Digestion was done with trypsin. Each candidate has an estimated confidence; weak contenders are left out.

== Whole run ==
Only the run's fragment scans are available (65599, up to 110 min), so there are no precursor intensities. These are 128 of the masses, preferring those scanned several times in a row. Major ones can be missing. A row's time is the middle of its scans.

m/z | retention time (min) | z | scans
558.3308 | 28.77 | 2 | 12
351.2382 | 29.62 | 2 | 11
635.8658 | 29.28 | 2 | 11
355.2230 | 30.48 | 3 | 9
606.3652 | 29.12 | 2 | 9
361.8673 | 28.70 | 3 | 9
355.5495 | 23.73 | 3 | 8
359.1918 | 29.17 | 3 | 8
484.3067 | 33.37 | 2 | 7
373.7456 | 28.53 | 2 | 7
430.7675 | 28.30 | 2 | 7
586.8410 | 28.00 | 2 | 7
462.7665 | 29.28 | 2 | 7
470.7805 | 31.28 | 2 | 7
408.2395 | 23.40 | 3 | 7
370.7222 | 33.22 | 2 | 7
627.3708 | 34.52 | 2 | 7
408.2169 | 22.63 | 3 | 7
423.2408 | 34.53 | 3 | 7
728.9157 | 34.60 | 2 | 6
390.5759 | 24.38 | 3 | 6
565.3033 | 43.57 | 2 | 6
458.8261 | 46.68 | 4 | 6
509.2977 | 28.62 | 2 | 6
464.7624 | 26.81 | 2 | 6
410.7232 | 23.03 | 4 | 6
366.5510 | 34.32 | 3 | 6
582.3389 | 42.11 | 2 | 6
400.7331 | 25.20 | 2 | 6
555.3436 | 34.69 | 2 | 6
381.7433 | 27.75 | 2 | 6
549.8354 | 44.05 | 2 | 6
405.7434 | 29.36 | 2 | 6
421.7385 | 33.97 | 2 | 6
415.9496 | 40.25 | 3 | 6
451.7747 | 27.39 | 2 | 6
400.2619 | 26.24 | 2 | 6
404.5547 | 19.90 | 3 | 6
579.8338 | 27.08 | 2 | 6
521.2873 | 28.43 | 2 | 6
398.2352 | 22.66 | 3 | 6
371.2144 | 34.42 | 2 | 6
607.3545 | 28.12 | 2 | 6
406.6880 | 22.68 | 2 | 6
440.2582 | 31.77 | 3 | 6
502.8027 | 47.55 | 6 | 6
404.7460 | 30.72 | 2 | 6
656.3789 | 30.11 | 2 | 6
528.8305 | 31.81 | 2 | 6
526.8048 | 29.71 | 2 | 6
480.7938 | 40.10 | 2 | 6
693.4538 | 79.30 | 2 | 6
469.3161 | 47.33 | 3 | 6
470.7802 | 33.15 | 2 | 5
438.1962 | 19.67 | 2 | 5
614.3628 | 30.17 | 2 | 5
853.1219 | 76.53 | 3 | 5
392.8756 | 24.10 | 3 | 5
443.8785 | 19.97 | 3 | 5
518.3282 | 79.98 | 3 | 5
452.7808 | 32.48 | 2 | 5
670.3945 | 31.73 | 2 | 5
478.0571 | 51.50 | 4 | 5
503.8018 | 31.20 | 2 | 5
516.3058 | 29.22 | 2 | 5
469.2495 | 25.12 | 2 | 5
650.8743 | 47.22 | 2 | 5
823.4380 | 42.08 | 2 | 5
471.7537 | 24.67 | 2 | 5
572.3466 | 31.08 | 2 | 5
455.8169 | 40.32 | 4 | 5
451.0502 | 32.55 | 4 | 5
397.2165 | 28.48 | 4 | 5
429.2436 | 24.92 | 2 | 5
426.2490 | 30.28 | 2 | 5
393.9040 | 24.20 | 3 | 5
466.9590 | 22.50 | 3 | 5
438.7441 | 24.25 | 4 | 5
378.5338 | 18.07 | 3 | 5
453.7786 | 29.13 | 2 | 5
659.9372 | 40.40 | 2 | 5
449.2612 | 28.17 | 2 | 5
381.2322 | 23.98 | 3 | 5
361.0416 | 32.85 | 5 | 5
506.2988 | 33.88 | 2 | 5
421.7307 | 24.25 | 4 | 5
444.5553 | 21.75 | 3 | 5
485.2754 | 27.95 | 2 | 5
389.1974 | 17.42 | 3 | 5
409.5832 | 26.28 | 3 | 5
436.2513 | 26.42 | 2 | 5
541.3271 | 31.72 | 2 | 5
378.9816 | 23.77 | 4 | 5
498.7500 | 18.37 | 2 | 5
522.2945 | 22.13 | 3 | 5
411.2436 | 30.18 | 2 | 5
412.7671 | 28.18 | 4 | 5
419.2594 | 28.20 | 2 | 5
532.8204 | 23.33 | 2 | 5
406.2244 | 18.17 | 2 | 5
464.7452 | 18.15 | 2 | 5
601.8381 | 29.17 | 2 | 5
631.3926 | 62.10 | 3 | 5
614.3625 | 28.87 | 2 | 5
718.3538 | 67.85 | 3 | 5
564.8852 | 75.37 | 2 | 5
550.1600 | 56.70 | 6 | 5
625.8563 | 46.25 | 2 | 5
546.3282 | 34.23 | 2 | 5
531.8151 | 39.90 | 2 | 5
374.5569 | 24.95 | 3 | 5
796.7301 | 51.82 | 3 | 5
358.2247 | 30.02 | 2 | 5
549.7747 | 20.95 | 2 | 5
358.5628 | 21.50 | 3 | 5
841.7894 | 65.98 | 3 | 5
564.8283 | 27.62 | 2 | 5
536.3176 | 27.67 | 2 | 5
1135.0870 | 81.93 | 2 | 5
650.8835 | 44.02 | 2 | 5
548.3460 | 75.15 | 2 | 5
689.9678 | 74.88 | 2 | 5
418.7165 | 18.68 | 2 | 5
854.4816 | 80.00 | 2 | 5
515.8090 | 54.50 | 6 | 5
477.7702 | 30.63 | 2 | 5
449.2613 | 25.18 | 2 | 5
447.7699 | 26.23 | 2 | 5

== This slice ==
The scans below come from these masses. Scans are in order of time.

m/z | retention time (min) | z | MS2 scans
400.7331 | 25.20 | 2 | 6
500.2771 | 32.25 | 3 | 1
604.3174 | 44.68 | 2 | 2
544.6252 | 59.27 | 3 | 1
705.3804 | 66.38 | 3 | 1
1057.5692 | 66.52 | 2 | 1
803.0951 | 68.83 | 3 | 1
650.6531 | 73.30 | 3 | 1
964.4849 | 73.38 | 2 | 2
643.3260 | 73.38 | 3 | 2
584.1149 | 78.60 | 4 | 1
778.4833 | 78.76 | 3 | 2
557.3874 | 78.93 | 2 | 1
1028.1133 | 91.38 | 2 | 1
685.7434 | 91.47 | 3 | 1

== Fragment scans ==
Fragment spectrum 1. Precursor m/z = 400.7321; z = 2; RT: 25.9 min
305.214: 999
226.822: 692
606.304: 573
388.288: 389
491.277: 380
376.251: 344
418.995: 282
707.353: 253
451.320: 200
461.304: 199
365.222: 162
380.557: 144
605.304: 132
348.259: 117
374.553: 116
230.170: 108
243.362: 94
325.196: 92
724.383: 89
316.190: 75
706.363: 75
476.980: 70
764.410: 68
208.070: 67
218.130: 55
Best match: unidentified

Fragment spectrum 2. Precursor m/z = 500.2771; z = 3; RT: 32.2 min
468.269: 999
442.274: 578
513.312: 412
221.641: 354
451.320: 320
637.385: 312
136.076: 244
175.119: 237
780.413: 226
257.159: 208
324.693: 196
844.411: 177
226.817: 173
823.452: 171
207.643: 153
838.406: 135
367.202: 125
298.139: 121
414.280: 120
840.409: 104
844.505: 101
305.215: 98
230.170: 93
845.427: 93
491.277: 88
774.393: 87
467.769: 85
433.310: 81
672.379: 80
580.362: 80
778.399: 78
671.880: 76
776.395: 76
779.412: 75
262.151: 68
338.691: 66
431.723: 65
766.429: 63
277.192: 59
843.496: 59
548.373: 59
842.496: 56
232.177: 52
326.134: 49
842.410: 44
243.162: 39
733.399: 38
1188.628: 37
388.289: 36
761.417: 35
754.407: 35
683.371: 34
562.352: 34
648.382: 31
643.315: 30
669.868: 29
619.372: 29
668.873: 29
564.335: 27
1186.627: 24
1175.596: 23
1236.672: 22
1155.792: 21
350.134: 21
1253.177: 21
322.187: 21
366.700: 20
Best match: (tmtpro)-HAYGEGEK(tmtpro)
Certainty: high, 99%
Assigned peaks:
136.08,imm Y
221.64,b1²⁺
257.16,b2²⁺
305.22,cleaved tag
338.69,b3²⁺
350.13,int(YGE)
367.20,b4²⁺
414.28,a1
431.72,b5²⁺
433.31,y1-H2O
442.27,b1
451.32,y1
513.31,b2
562.35,y2-H2O
580.36,y2
619.37,y3-H2O
637.39,y3
648.38,a3
733.40,b4
766.43,y4
823.45,y5

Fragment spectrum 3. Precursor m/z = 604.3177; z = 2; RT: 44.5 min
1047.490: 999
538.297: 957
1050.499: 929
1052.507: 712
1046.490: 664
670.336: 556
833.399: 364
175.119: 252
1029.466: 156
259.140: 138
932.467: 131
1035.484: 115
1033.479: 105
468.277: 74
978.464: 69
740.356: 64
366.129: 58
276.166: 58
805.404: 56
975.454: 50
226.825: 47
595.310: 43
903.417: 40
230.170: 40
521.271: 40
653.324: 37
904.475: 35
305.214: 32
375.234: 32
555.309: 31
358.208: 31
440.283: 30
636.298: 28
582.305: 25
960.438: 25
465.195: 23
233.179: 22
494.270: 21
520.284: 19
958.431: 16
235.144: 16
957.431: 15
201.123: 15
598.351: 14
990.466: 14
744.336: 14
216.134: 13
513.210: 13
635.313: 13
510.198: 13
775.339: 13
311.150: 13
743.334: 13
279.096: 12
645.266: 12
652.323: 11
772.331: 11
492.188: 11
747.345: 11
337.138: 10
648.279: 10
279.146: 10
Best match: (tmtpro)-YSDYVTR
Certainty: high, 99%
Assigned peaks:
175.12,y1
259.14,y2-NH3
276.17,y2
305.21,cleaved tag
358.21,y3-NH3
366.13,int(SDY)
375.23,y3
440.28,a1
465.20,int(SDYV)
468.28,b1
520.28,y4-H2O
521.27,y4-NH3
538.30,y4
555.31,b2
595.31,precursor-H2O²⁺
635.31,y5-H2O
636.30,y5-NH3
652.32,b3-H2O
653.32,y5
670.34,b3
740.36,y6
805.40,a4
833.40,b4
904.48,a5
932.47,b5

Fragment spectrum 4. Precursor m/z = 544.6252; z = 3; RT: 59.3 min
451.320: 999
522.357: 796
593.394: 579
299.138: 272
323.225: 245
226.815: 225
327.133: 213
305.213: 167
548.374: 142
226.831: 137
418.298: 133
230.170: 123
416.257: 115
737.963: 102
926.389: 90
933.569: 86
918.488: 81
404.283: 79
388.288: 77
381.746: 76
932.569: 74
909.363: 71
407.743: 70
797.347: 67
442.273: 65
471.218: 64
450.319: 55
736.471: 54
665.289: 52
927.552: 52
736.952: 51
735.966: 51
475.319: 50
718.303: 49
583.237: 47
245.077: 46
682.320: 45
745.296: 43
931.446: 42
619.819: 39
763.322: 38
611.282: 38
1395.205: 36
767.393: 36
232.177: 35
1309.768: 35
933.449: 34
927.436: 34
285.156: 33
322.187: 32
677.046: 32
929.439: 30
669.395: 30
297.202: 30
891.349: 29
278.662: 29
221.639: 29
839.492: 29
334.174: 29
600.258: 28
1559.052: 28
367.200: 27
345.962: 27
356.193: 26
Best match: YYLGNADEIAAK(tmtpro)
Certainty: high, 99%
Assigned peaks:
245.08,int(DE)
285.16,int(LGN)
297.20,y3²⁺
299.14,a2
305.21,cleaved tag
327.13,b2
334.17,int(YLG)
356.19,int(LGNA)
451.32,y1
522.36,y2
593.39,y3
611.28,b5
665.29,b6-NH3
682.32,b6
797.35,b7
909.36,b8-NH3
926.39,b8

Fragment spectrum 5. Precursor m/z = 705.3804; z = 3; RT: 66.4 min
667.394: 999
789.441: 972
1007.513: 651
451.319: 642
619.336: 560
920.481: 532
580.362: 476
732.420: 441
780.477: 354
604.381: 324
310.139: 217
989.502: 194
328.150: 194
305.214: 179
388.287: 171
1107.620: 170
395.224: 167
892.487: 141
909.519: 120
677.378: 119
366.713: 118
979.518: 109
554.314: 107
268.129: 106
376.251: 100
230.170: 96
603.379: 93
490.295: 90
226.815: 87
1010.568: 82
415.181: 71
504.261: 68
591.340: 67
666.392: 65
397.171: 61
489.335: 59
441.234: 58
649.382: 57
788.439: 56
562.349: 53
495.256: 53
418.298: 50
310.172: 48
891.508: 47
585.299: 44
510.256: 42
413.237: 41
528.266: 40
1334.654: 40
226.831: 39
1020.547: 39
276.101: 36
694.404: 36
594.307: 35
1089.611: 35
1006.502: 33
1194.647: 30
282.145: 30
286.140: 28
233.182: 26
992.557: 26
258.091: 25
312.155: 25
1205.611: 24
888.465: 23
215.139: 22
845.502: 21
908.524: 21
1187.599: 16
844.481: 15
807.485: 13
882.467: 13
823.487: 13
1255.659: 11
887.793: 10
Best match: (tmtpro)-ANELGMSPTELSEK(tmtpro)
Certainty: high, 99%
Assigned peaks:
258.09,int(GMS-H2O)
268.13,int(SPT-H2O)
276.10,int(GMS)
286.14,int(SPT)
305.21,cleaved tag
310.14,int(PTE-H2O)
328.15,int(PTE)
376.25,b1
415.18,int(SPTE)
441.23,int(PTEL)
451.32,y1
490.30,b2
528.27,int(PTELS)
554.31,y7²⁺
562.35,y2-H2O
580.36,y2
591.34,a3
619.34,b3
649.38,y3-H2O
667.39,y3
732.42,b4
780.48,y4
789.44,b5
891.51,y5-H2O
892.49,y5-NH3
909.52,y5
920.48,b6
979.52,a7
989.50,b7-H2O
992.56,y6-H2O
1007.51,b7
1010.57,y6
1089.61,y7-H2O
1107.62,y7
1187.60,b9-H2O
1194.65,y8
1205.61,b9
1334.65,b10

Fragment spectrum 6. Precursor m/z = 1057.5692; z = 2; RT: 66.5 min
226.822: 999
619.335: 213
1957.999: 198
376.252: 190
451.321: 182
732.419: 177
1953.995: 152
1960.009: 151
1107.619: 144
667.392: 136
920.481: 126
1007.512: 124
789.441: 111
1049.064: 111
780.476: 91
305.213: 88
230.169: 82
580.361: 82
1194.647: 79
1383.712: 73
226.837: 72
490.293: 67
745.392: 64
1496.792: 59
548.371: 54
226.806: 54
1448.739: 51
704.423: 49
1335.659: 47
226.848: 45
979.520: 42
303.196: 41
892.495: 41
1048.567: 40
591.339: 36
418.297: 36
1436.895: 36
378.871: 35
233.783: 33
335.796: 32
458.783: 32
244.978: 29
The same neutral mass as scan 5, in a different charge state and at about the same time. Shared peaks include scan 5's b6, b7, y1, y2, y3, y4, y7 and y8.
Best match: (tmtpro)-ANELGMSPTELSEK(tmtpro)
Certainty: high, 99%
Assigned peaks:
305.21,cleaved tag
376.25,b1
451.32,y1
490.29,b2
580.36,y2
591.34,a3
619.34,b3
667.39,y3
704.42,a4
732.42,b4
780.48,y4
789.44,b5
892.50,y5-NH3
920.48,b6
979.52,a7
1007.51,b7
1048.57,precursor-H2O²⁺
1107.62,y7
1194.65,y8

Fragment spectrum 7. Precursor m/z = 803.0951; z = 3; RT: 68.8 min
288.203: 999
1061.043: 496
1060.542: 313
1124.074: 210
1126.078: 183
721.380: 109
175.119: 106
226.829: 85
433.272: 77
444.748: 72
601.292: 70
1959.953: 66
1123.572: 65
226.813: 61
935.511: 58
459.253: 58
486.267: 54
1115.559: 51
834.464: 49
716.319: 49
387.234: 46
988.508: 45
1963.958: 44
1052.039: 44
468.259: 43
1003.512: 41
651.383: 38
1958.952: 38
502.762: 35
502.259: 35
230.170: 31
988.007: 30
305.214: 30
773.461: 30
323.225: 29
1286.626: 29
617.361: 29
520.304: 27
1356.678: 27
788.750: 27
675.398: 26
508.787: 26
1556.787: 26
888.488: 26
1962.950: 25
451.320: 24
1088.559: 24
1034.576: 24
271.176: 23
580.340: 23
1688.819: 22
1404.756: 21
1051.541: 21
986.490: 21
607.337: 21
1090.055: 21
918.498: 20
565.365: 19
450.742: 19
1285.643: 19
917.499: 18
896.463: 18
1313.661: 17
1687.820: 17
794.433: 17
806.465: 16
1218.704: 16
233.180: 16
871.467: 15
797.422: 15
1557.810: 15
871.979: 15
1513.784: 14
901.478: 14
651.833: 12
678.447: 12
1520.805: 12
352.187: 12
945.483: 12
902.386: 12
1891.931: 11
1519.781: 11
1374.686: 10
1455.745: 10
Best match: (tmtpro)-QSSNITVALADDDRTLDLR
Certainty: high, 99%
Assigned peaks:
175.12,y1
271.18,y2-NH3
288.20,y2
305.21,cleaved tag
387.23,y6²⁺
433.27,b1
444.75,y7²⁺
486.27,int(DRTL)
502.26,y8²⁺
502.76,y8²⁺ 13C
520.30,b2
607.34,b3
617.36,y5
651.83,y11²⁺
721.38,b4
773.46,y6
797.42,precursor-NH3³⁺
806.47,a5
834.46,b5
871.47,y7-NH3
888.49,y7
917.50,b6-H2O
918.50,b6-H2O 13C
935.51,b6
986.49,y8-NH3
988.01,y18²⁺
988.51,y18²⁺ 13C
1003.51,y8
1034.58,b7
1051.54,b17-H2O²⁺
1052.04,b17-H2O²⁺ 13C
1060.54,b17²⁺
1061.04,b17²⁺ 13C
1218.70,b9
1285.64,y11-NH3
1356.68,y12-NH3
1404.76,b11
1455.75,y13-NH3
1519.78,b12
1556.79,y14-NH3

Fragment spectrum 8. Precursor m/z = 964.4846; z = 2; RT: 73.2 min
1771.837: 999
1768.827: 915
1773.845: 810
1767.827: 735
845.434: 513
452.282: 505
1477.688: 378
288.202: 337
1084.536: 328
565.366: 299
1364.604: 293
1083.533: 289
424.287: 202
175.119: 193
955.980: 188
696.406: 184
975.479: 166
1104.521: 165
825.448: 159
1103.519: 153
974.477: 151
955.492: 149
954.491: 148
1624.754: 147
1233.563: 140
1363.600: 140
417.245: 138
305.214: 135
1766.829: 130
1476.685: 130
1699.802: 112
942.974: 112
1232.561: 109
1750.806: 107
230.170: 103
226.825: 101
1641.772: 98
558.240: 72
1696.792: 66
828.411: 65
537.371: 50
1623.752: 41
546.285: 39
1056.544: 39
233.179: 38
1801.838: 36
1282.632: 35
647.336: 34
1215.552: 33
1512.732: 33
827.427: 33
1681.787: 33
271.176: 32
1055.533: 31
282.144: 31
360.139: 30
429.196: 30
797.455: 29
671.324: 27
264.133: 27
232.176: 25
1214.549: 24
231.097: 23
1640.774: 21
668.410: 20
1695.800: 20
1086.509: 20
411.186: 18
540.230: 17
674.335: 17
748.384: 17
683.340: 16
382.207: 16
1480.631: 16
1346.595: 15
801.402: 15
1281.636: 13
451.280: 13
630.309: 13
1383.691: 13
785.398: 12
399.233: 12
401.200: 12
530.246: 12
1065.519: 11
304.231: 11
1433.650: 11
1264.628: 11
Best match: (tmtpro)-FLMEEEPTTEEIR
Certainty: high, 99%
Assigned peaks:
175.12,y1
271.18,y2-NH3
288.20,y2
305.21,cleaved tag
360.14,int(TEE)
399.23,y3-H2O
417.25,y3
424.29,a1
429.20,int(EPTT)
452.28,b1
537.37,a2
546.29,y4
558.24,int(PTTEE)
565.37,b2
630.31,y5-NH3
647.34,y5
668.41,a3
671.32,int(PTTEEI)
696.41,b3
748.38,y6
797.46,a4
825.45,b4
827.43,y7-H2O
828.41,y7-NH3
845.43,y7
954.49,b5
955.49,b5 13C
974.48,y8
975.48,y8 13C
1055.53,a6
1056.54,a6 13C
1065.52,b6-H2O
1083.53,b6
1084.54,b6 13C
1103.52,y9
1104.52,y9 13C
1214.55,y10-H2O
1215.55,y10-H2O 13C
1232.56,y10
1233.56,y10 13C
1281.64,b8
1363.60,y11
1476.69,y12
1640.77,b11

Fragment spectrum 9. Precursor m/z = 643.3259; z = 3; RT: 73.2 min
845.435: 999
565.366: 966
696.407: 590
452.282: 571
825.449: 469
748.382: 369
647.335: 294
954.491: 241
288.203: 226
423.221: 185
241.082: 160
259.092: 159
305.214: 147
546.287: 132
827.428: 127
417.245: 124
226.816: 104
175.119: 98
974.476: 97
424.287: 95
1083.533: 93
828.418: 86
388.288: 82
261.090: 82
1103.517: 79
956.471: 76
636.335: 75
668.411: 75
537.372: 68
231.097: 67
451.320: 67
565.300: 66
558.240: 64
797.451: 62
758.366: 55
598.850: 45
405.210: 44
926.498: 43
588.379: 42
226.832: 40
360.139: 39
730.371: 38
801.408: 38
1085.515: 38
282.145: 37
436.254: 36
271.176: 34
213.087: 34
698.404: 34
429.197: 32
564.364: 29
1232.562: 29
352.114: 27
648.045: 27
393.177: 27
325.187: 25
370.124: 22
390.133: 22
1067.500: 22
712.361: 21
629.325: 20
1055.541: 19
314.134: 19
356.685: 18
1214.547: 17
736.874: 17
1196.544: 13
Same neutral mass as scan 8, at another charge and at about the same time. Recurring here: that scan's y3, y4, y5, y6, y7, y8, y9 and y10.
Best match: (tmtpro)-FLMEEEPTTEEIR
Certainty: high, 99%
Assigned peaks:
175.12,y1
213.09,int(TE-H2O)
231.10,int(TE)
241.08,int(EE-H2O)
259.09,int(EE)
261.09,int(ME)
271.18,y2-NH3
288.20,y2
305.21,cleaved tag
360.14,int(TEE)
390.13,int(MEE)
417.25,y3
423.22,y7²⁺
424.29,a1
429.20,int(EPTT)
452.28,b1
537.37,a2
546.29,y4
558.24,int(PTTEE)
565.37,b2
629.33,y5-H2O
647.34,y5
668.41,a3
696.41,b3
730.37,y6-H2O
748.38,y6
797.45,a4
825.45,b4
827.43,y7-H2O
845.44,y7
926.50,a5
954.49,b5
956.47,y8-H2O
974.48,y8
1055.54,a6
1083.53,b6
1085.52,y9-H2O
1103.52,y9
1214.55,y10-H2O
1232.56,y10

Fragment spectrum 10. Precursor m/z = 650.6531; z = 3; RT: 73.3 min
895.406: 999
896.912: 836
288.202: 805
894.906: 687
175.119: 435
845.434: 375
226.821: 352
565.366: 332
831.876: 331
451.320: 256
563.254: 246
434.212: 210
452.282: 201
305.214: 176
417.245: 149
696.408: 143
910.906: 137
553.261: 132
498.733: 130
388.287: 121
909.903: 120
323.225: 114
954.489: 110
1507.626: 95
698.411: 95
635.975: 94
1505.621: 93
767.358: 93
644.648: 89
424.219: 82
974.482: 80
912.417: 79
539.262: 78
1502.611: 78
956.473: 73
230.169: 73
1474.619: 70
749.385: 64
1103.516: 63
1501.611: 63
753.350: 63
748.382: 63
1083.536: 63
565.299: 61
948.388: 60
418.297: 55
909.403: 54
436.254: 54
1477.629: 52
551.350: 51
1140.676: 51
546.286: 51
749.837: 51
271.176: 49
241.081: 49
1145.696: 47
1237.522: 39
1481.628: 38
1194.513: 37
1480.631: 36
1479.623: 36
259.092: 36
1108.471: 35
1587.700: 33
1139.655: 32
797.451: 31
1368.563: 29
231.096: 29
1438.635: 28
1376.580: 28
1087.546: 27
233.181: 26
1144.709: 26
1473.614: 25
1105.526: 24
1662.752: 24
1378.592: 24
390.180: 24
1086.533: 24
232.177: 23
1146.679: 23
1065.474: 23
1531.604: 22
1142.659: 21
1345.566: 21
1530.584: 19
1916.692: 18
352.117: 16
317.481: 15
Relative to scan 9, this peptide measures about 21.98 Da heavier. Shared peaks include scan 9's b3, b5, y1, y2, y3, y4, y6 and y7.
Best match: (tmtpro)-FLMEEEPTTEEIR and a sodium ion in place of a proton (+21.982 Da), position not fixed by the fragments
Certainty: fairly high, 90%
Assigned peaks:
175.12,y1
271.18,y2-NH3
288.20,y2
305.21,cleaved tag
417.25,y3
452.28,b1
498.73,y8²⁺
546.29,y4
563.25,y9²⁺
565.37,b2
644.65,precursor-H2O³⁺
696.41,b3
748.38,y6
749.84,y12²⁺
845.43,y7
954.49,b5
1108.47,y9-NH3
1237.52,y10-NH3
1368.56,y11-NH3
1481.63,y12-NH3
1662.75,b11

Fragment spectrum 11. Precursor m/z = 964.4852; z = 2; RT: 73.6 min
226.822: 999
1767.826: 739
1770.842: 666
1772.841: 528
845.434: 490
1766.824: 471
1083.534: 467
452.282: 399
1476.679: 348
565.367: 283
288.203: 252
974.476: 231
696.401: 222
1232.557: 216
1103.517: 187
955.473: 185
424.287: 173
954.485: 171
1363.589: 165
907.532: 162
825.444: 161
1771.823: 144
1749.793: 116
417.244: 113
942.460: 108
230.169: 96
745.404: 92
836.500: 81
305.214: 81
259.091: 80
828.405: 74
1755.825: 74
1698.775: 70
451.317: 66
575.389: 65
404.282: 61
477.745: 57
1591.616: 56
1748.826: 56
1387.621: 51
The same neutral mass as scan 9, at another charge and at about the same time. Recurring here: that scan's b5, b6, y2, y3, y7, y8, y9 and y10.
Best match: (tmtpro)-FLMEEEPTTEEIR
Certainty: high, 99%
Assigned peaks:
259.09,int(EE)
288.20,y2
305.21,cleaved tag
417.24,y3
424.29,a1
452.28,b1
565.37,b2
696.40,b3
825.44,b4
828.41,y7-NH3
845.43,y7
954.49,b5
955.47,precursor-H2O²⁺
974.48,y8
1083.53,b6
1103.52,y9
1232.56,y10
1363.59,y11
1476.68,y12

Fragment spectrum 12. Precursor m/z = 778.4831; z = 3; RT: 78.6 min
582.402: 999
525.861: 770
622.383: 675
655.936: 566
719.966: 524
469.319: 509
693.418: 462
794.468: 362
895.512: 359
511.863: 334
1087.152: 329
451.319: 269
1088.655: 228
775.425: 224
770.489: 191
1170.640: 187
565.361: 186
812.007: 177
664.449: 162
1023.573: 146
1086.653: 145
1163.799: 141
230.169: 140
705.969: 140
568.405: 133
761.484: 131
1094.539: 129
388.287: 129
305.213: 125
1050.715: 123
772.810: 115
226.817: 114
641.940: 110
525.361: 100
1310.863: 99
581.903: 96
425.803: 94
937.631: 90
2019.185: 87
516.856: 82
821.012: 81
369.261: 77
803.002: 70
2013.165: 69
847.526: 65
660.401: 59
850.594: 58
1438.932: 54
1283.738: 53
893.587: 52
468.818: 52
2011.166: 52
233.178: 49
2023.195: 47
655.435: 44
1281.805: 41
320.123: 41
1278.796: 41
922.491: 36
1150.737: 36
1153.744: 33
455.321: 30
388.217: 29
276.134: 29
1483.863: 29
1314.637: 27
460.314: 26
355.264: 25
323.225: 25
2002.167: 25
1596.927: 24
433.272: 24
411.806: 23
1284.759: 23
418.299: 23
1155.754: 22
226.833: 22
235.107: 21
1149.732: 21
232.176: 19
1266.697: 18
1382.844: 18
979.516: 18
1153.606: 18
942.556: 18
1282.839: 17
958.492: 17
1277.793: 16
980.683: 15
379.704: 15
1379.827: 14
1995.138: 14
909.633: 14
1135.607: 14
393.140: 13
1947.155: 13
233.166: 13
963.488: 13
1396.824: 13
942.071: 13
Best match: (tmtpro)-K(tmtpro)LSIIFQTTAGNK(tmtpro)
Certainty: high, 99%
Assigned peaks:
276.13,int(FQ)
305.21,cleaved tag
369.26,b1²⁺
425.80,b2²⁺
451.32,y1
460.31,b3-H2O²⁺
469.32,b3²⁺
516.86,b4-H2O²⁺
525.86,b4²⁺
565.36,y2
582.40,b5²⁺
622.38,y3
655.94,b6²⁺
693.42,y4
719.97,b7²⁺
761.48,b8-H2O²⁺
770.49,b8²⁺
772.81,precursor-NH3³⁺
794.47,y5
812.01,b9-H2O²⁺
821.01,b9²⁺
847.53,b10-H2O²⁺
850.59,b2
895.51,y6
909.63,a3
937.63,b3
942.07,b12²⁺
1023.57,y7
1050.72,b4
1153.61,y8-NH3
1163.80,b5
1170.64,y8
1266.70,y9-NH3
1310.86,b6
1438.93,b7
1596.93,y12

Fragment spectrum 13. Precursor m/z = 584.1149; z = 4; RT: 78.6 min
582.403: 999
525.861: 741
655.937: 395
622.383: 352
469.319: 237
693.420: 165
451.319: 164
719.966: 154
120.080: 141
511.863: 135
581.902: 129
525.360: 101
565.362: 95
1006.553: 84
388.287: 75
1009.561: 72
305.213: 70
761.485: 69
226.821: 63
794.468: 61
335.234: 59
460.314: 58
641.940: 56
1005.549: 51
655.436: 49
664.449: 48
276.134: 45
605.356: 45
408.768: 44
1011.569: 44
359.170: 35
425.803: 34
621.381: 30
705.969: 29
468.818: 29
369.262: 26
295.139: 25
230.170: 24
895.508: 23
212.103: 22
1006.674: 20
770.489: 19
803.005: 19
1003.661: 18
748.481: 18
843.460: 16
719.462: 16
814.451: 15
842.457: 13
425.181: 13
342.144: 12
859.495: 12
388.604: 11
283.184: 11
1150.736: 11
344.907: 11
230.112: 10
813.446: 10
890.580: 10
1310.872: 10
Same neutral mass as scan 12, in a different charge state and at about the same time. The peaks in common include that scan's b7²⁺, b8²⁺, y1, y2, y3, y4, y5 and y6.
Best match: (tmtpro)-K(tmtpro)LSIIFQTTAGNK(tmtpro)
Certainty: high, 99%
Assigned peaks:
120.08,imm F
212.10,int(QT-H2O)
230.11,int(QT)
276.13,int(FQ)
283.18,y2²⁺
305.21,cleaved tag
369.26,b1²⁺
425.80,b2²⁺
451.32,y1
460.31,b3-H2O²⁺
469.32,b3²⁺
525.86,b4²⁺
565.36,y2
582.40,b5²⁺
605.36,y3-NH3
622.38,y3
655.94,b6²⁺
693.42,y4
719.97,b7²⁺
761.49,b8-H2O²⁺
770.49,b8²⁺
794.47,y5
895.51,y6
1006.55,y7-NH3
1310.87,b6

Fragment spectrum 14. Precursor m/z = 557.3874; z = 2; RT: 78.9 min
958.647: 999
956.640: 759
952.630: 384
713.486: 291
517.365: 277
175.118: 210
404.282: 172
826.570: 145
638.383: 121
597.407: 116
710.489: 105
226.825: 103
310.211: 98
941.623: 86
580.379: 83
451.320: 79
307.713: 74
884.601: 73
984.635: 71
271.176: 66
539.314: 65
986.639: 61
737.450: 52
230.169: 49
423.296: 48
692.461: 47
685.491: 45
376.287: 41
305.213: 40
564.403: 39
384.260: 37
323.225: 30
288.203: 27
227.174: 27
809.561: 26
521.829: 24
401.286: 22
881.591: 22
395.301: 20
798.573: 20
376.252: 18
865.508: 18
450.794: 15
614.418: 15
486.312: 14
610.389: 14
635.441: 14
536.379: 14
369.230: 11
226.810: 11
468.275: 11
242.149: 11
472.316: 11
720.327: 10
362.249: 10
Best match: (tmtpro)-VLPVIIR
Certainty: high, 99%
Assigned peaks:
175.12,y1
271.18,y2-NH3
288.20,y2
305.21,cleaved tag
310.21,int(LPV)
376.29,a1
384.26,y3-NH3
401.29,y3
404.28,b1
423.30,int(LPVI)
517.37,b2
580.38,y5-NH3
597.41,y5
614.42,b3
685.49,a4
710.49,y6
713.49,b4
798.57,a5
826.57,b5
Likely co-fragmented peptide: (tmtpro)-AYVVQLGALK(tmtpro) (3+, m/z 557.36): y1 451.32, b2 539.31, y2 564.40, y3 635.44, b3 638.38, y4 692.46, b4 737.45, b5 865.51

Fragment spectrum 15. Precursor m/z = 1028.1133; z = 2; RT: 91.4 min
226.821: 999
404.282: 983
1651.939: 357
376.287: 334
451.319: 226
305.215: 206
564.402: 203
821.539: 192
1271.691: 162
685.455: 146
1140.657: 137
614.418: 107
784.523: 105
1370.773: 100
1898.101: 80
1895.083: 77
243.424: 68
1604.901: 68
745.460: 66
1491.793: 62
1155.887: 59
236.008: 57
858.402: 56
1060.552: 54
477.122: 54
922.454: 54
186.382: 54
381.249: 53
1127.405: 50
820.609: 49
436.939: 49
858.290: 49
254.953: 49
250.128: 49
Best match: (tmtpro)-VPLAVMGFDSGILK(tmtpro)
Certainty: high, 99%
Assigned peaks:
305.22,cleaved tag
376.29,a1
381.25,int(PLAV)
404.28,b1
451.32,y1
564.40,y2
614.42,b3
685.46,b4
784.52,b5
821.54,y5
1140.66,y8
1271.69,y9
1370.77,y10
1604.90,b13
1651.94,y13

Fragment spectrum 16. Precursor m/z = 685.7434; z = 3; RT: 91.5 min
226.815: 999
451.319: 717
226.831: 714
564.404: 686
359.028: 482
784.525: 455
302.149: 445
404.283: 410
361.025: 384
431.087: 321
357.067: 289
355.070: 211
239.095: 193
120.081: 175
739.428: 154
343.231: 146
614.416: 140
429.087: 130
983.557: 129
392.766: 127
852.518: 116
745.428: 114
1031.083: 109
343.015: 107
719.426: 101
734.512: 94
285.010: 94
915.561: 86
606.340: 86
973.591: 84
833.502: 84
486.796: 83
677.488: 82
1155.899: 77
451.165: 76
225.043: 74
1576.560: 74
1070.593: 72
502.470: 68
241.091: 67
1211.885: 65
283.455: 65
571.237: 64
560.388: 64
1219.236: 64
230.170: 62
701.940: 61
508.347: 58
Same neutral mass as scan 15, in a different charge state and at about the same time. Recurring here: that scan's b1, b3, b5, y1 and y2.
Best match: (tmtpro)-VPLAVMGFDSGILK(tmtpro)
Certainty: high, 99%
Assigned peaks:
120.08,imm F
404.28,b1
451.17,int(MGFD)
451.32,y1
564.40,y2
614.42,b3
677.49,y3
734.51,y4
784.53,b5
915.56,b6

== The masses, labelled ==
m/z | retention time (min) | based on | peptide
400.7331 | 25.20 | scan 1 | no label
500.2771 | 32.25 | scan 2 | (tmtpro)-HAYGEGEK(tmtpro)
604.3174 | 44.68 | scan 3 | (tmtpro)-YSDYVTR
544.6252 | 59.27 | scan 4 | YYLGNADEIAAK(tmtpro)
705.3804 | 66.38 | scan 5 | (tmtpro)-ANELGMSPTELSEK(tmtpro)
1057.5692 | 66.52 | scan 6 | (tmtpro)-ANELGMSPTELSEK(tmtpro)
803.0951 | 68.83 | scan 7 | (tmtpro)-QSSNITVALADDDRTLDLR
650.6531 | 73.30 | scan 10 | (tmtpro)-FLMEEEPTTEEIR with a sodium ion in place of a proton (+21.982 Da); the site is not settled
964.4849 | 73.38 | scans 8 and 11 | (tmtpro)-FLMEEEPTTEEIR
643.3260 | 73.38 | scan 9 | (tmtpro)-FLMEEEPTTEEIR
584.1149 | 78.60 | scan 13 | (tmtpro)-K(tmtpro)LSIIFQTTAGNK(tmtpro)
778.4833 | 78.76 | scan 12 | (tmtpro)-K(tmtpro)LSIIFQTTAGNK(tmtpro)
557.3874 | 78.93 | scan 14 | (tmtpro)-VLPVIIR
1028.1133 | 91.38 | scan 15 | (tmtpro)-VPLAVMGFDSGILK(tmtpro)
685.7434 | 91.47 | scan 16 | (tmtpro)-VPLAVMGFDSGILK(tmtpro)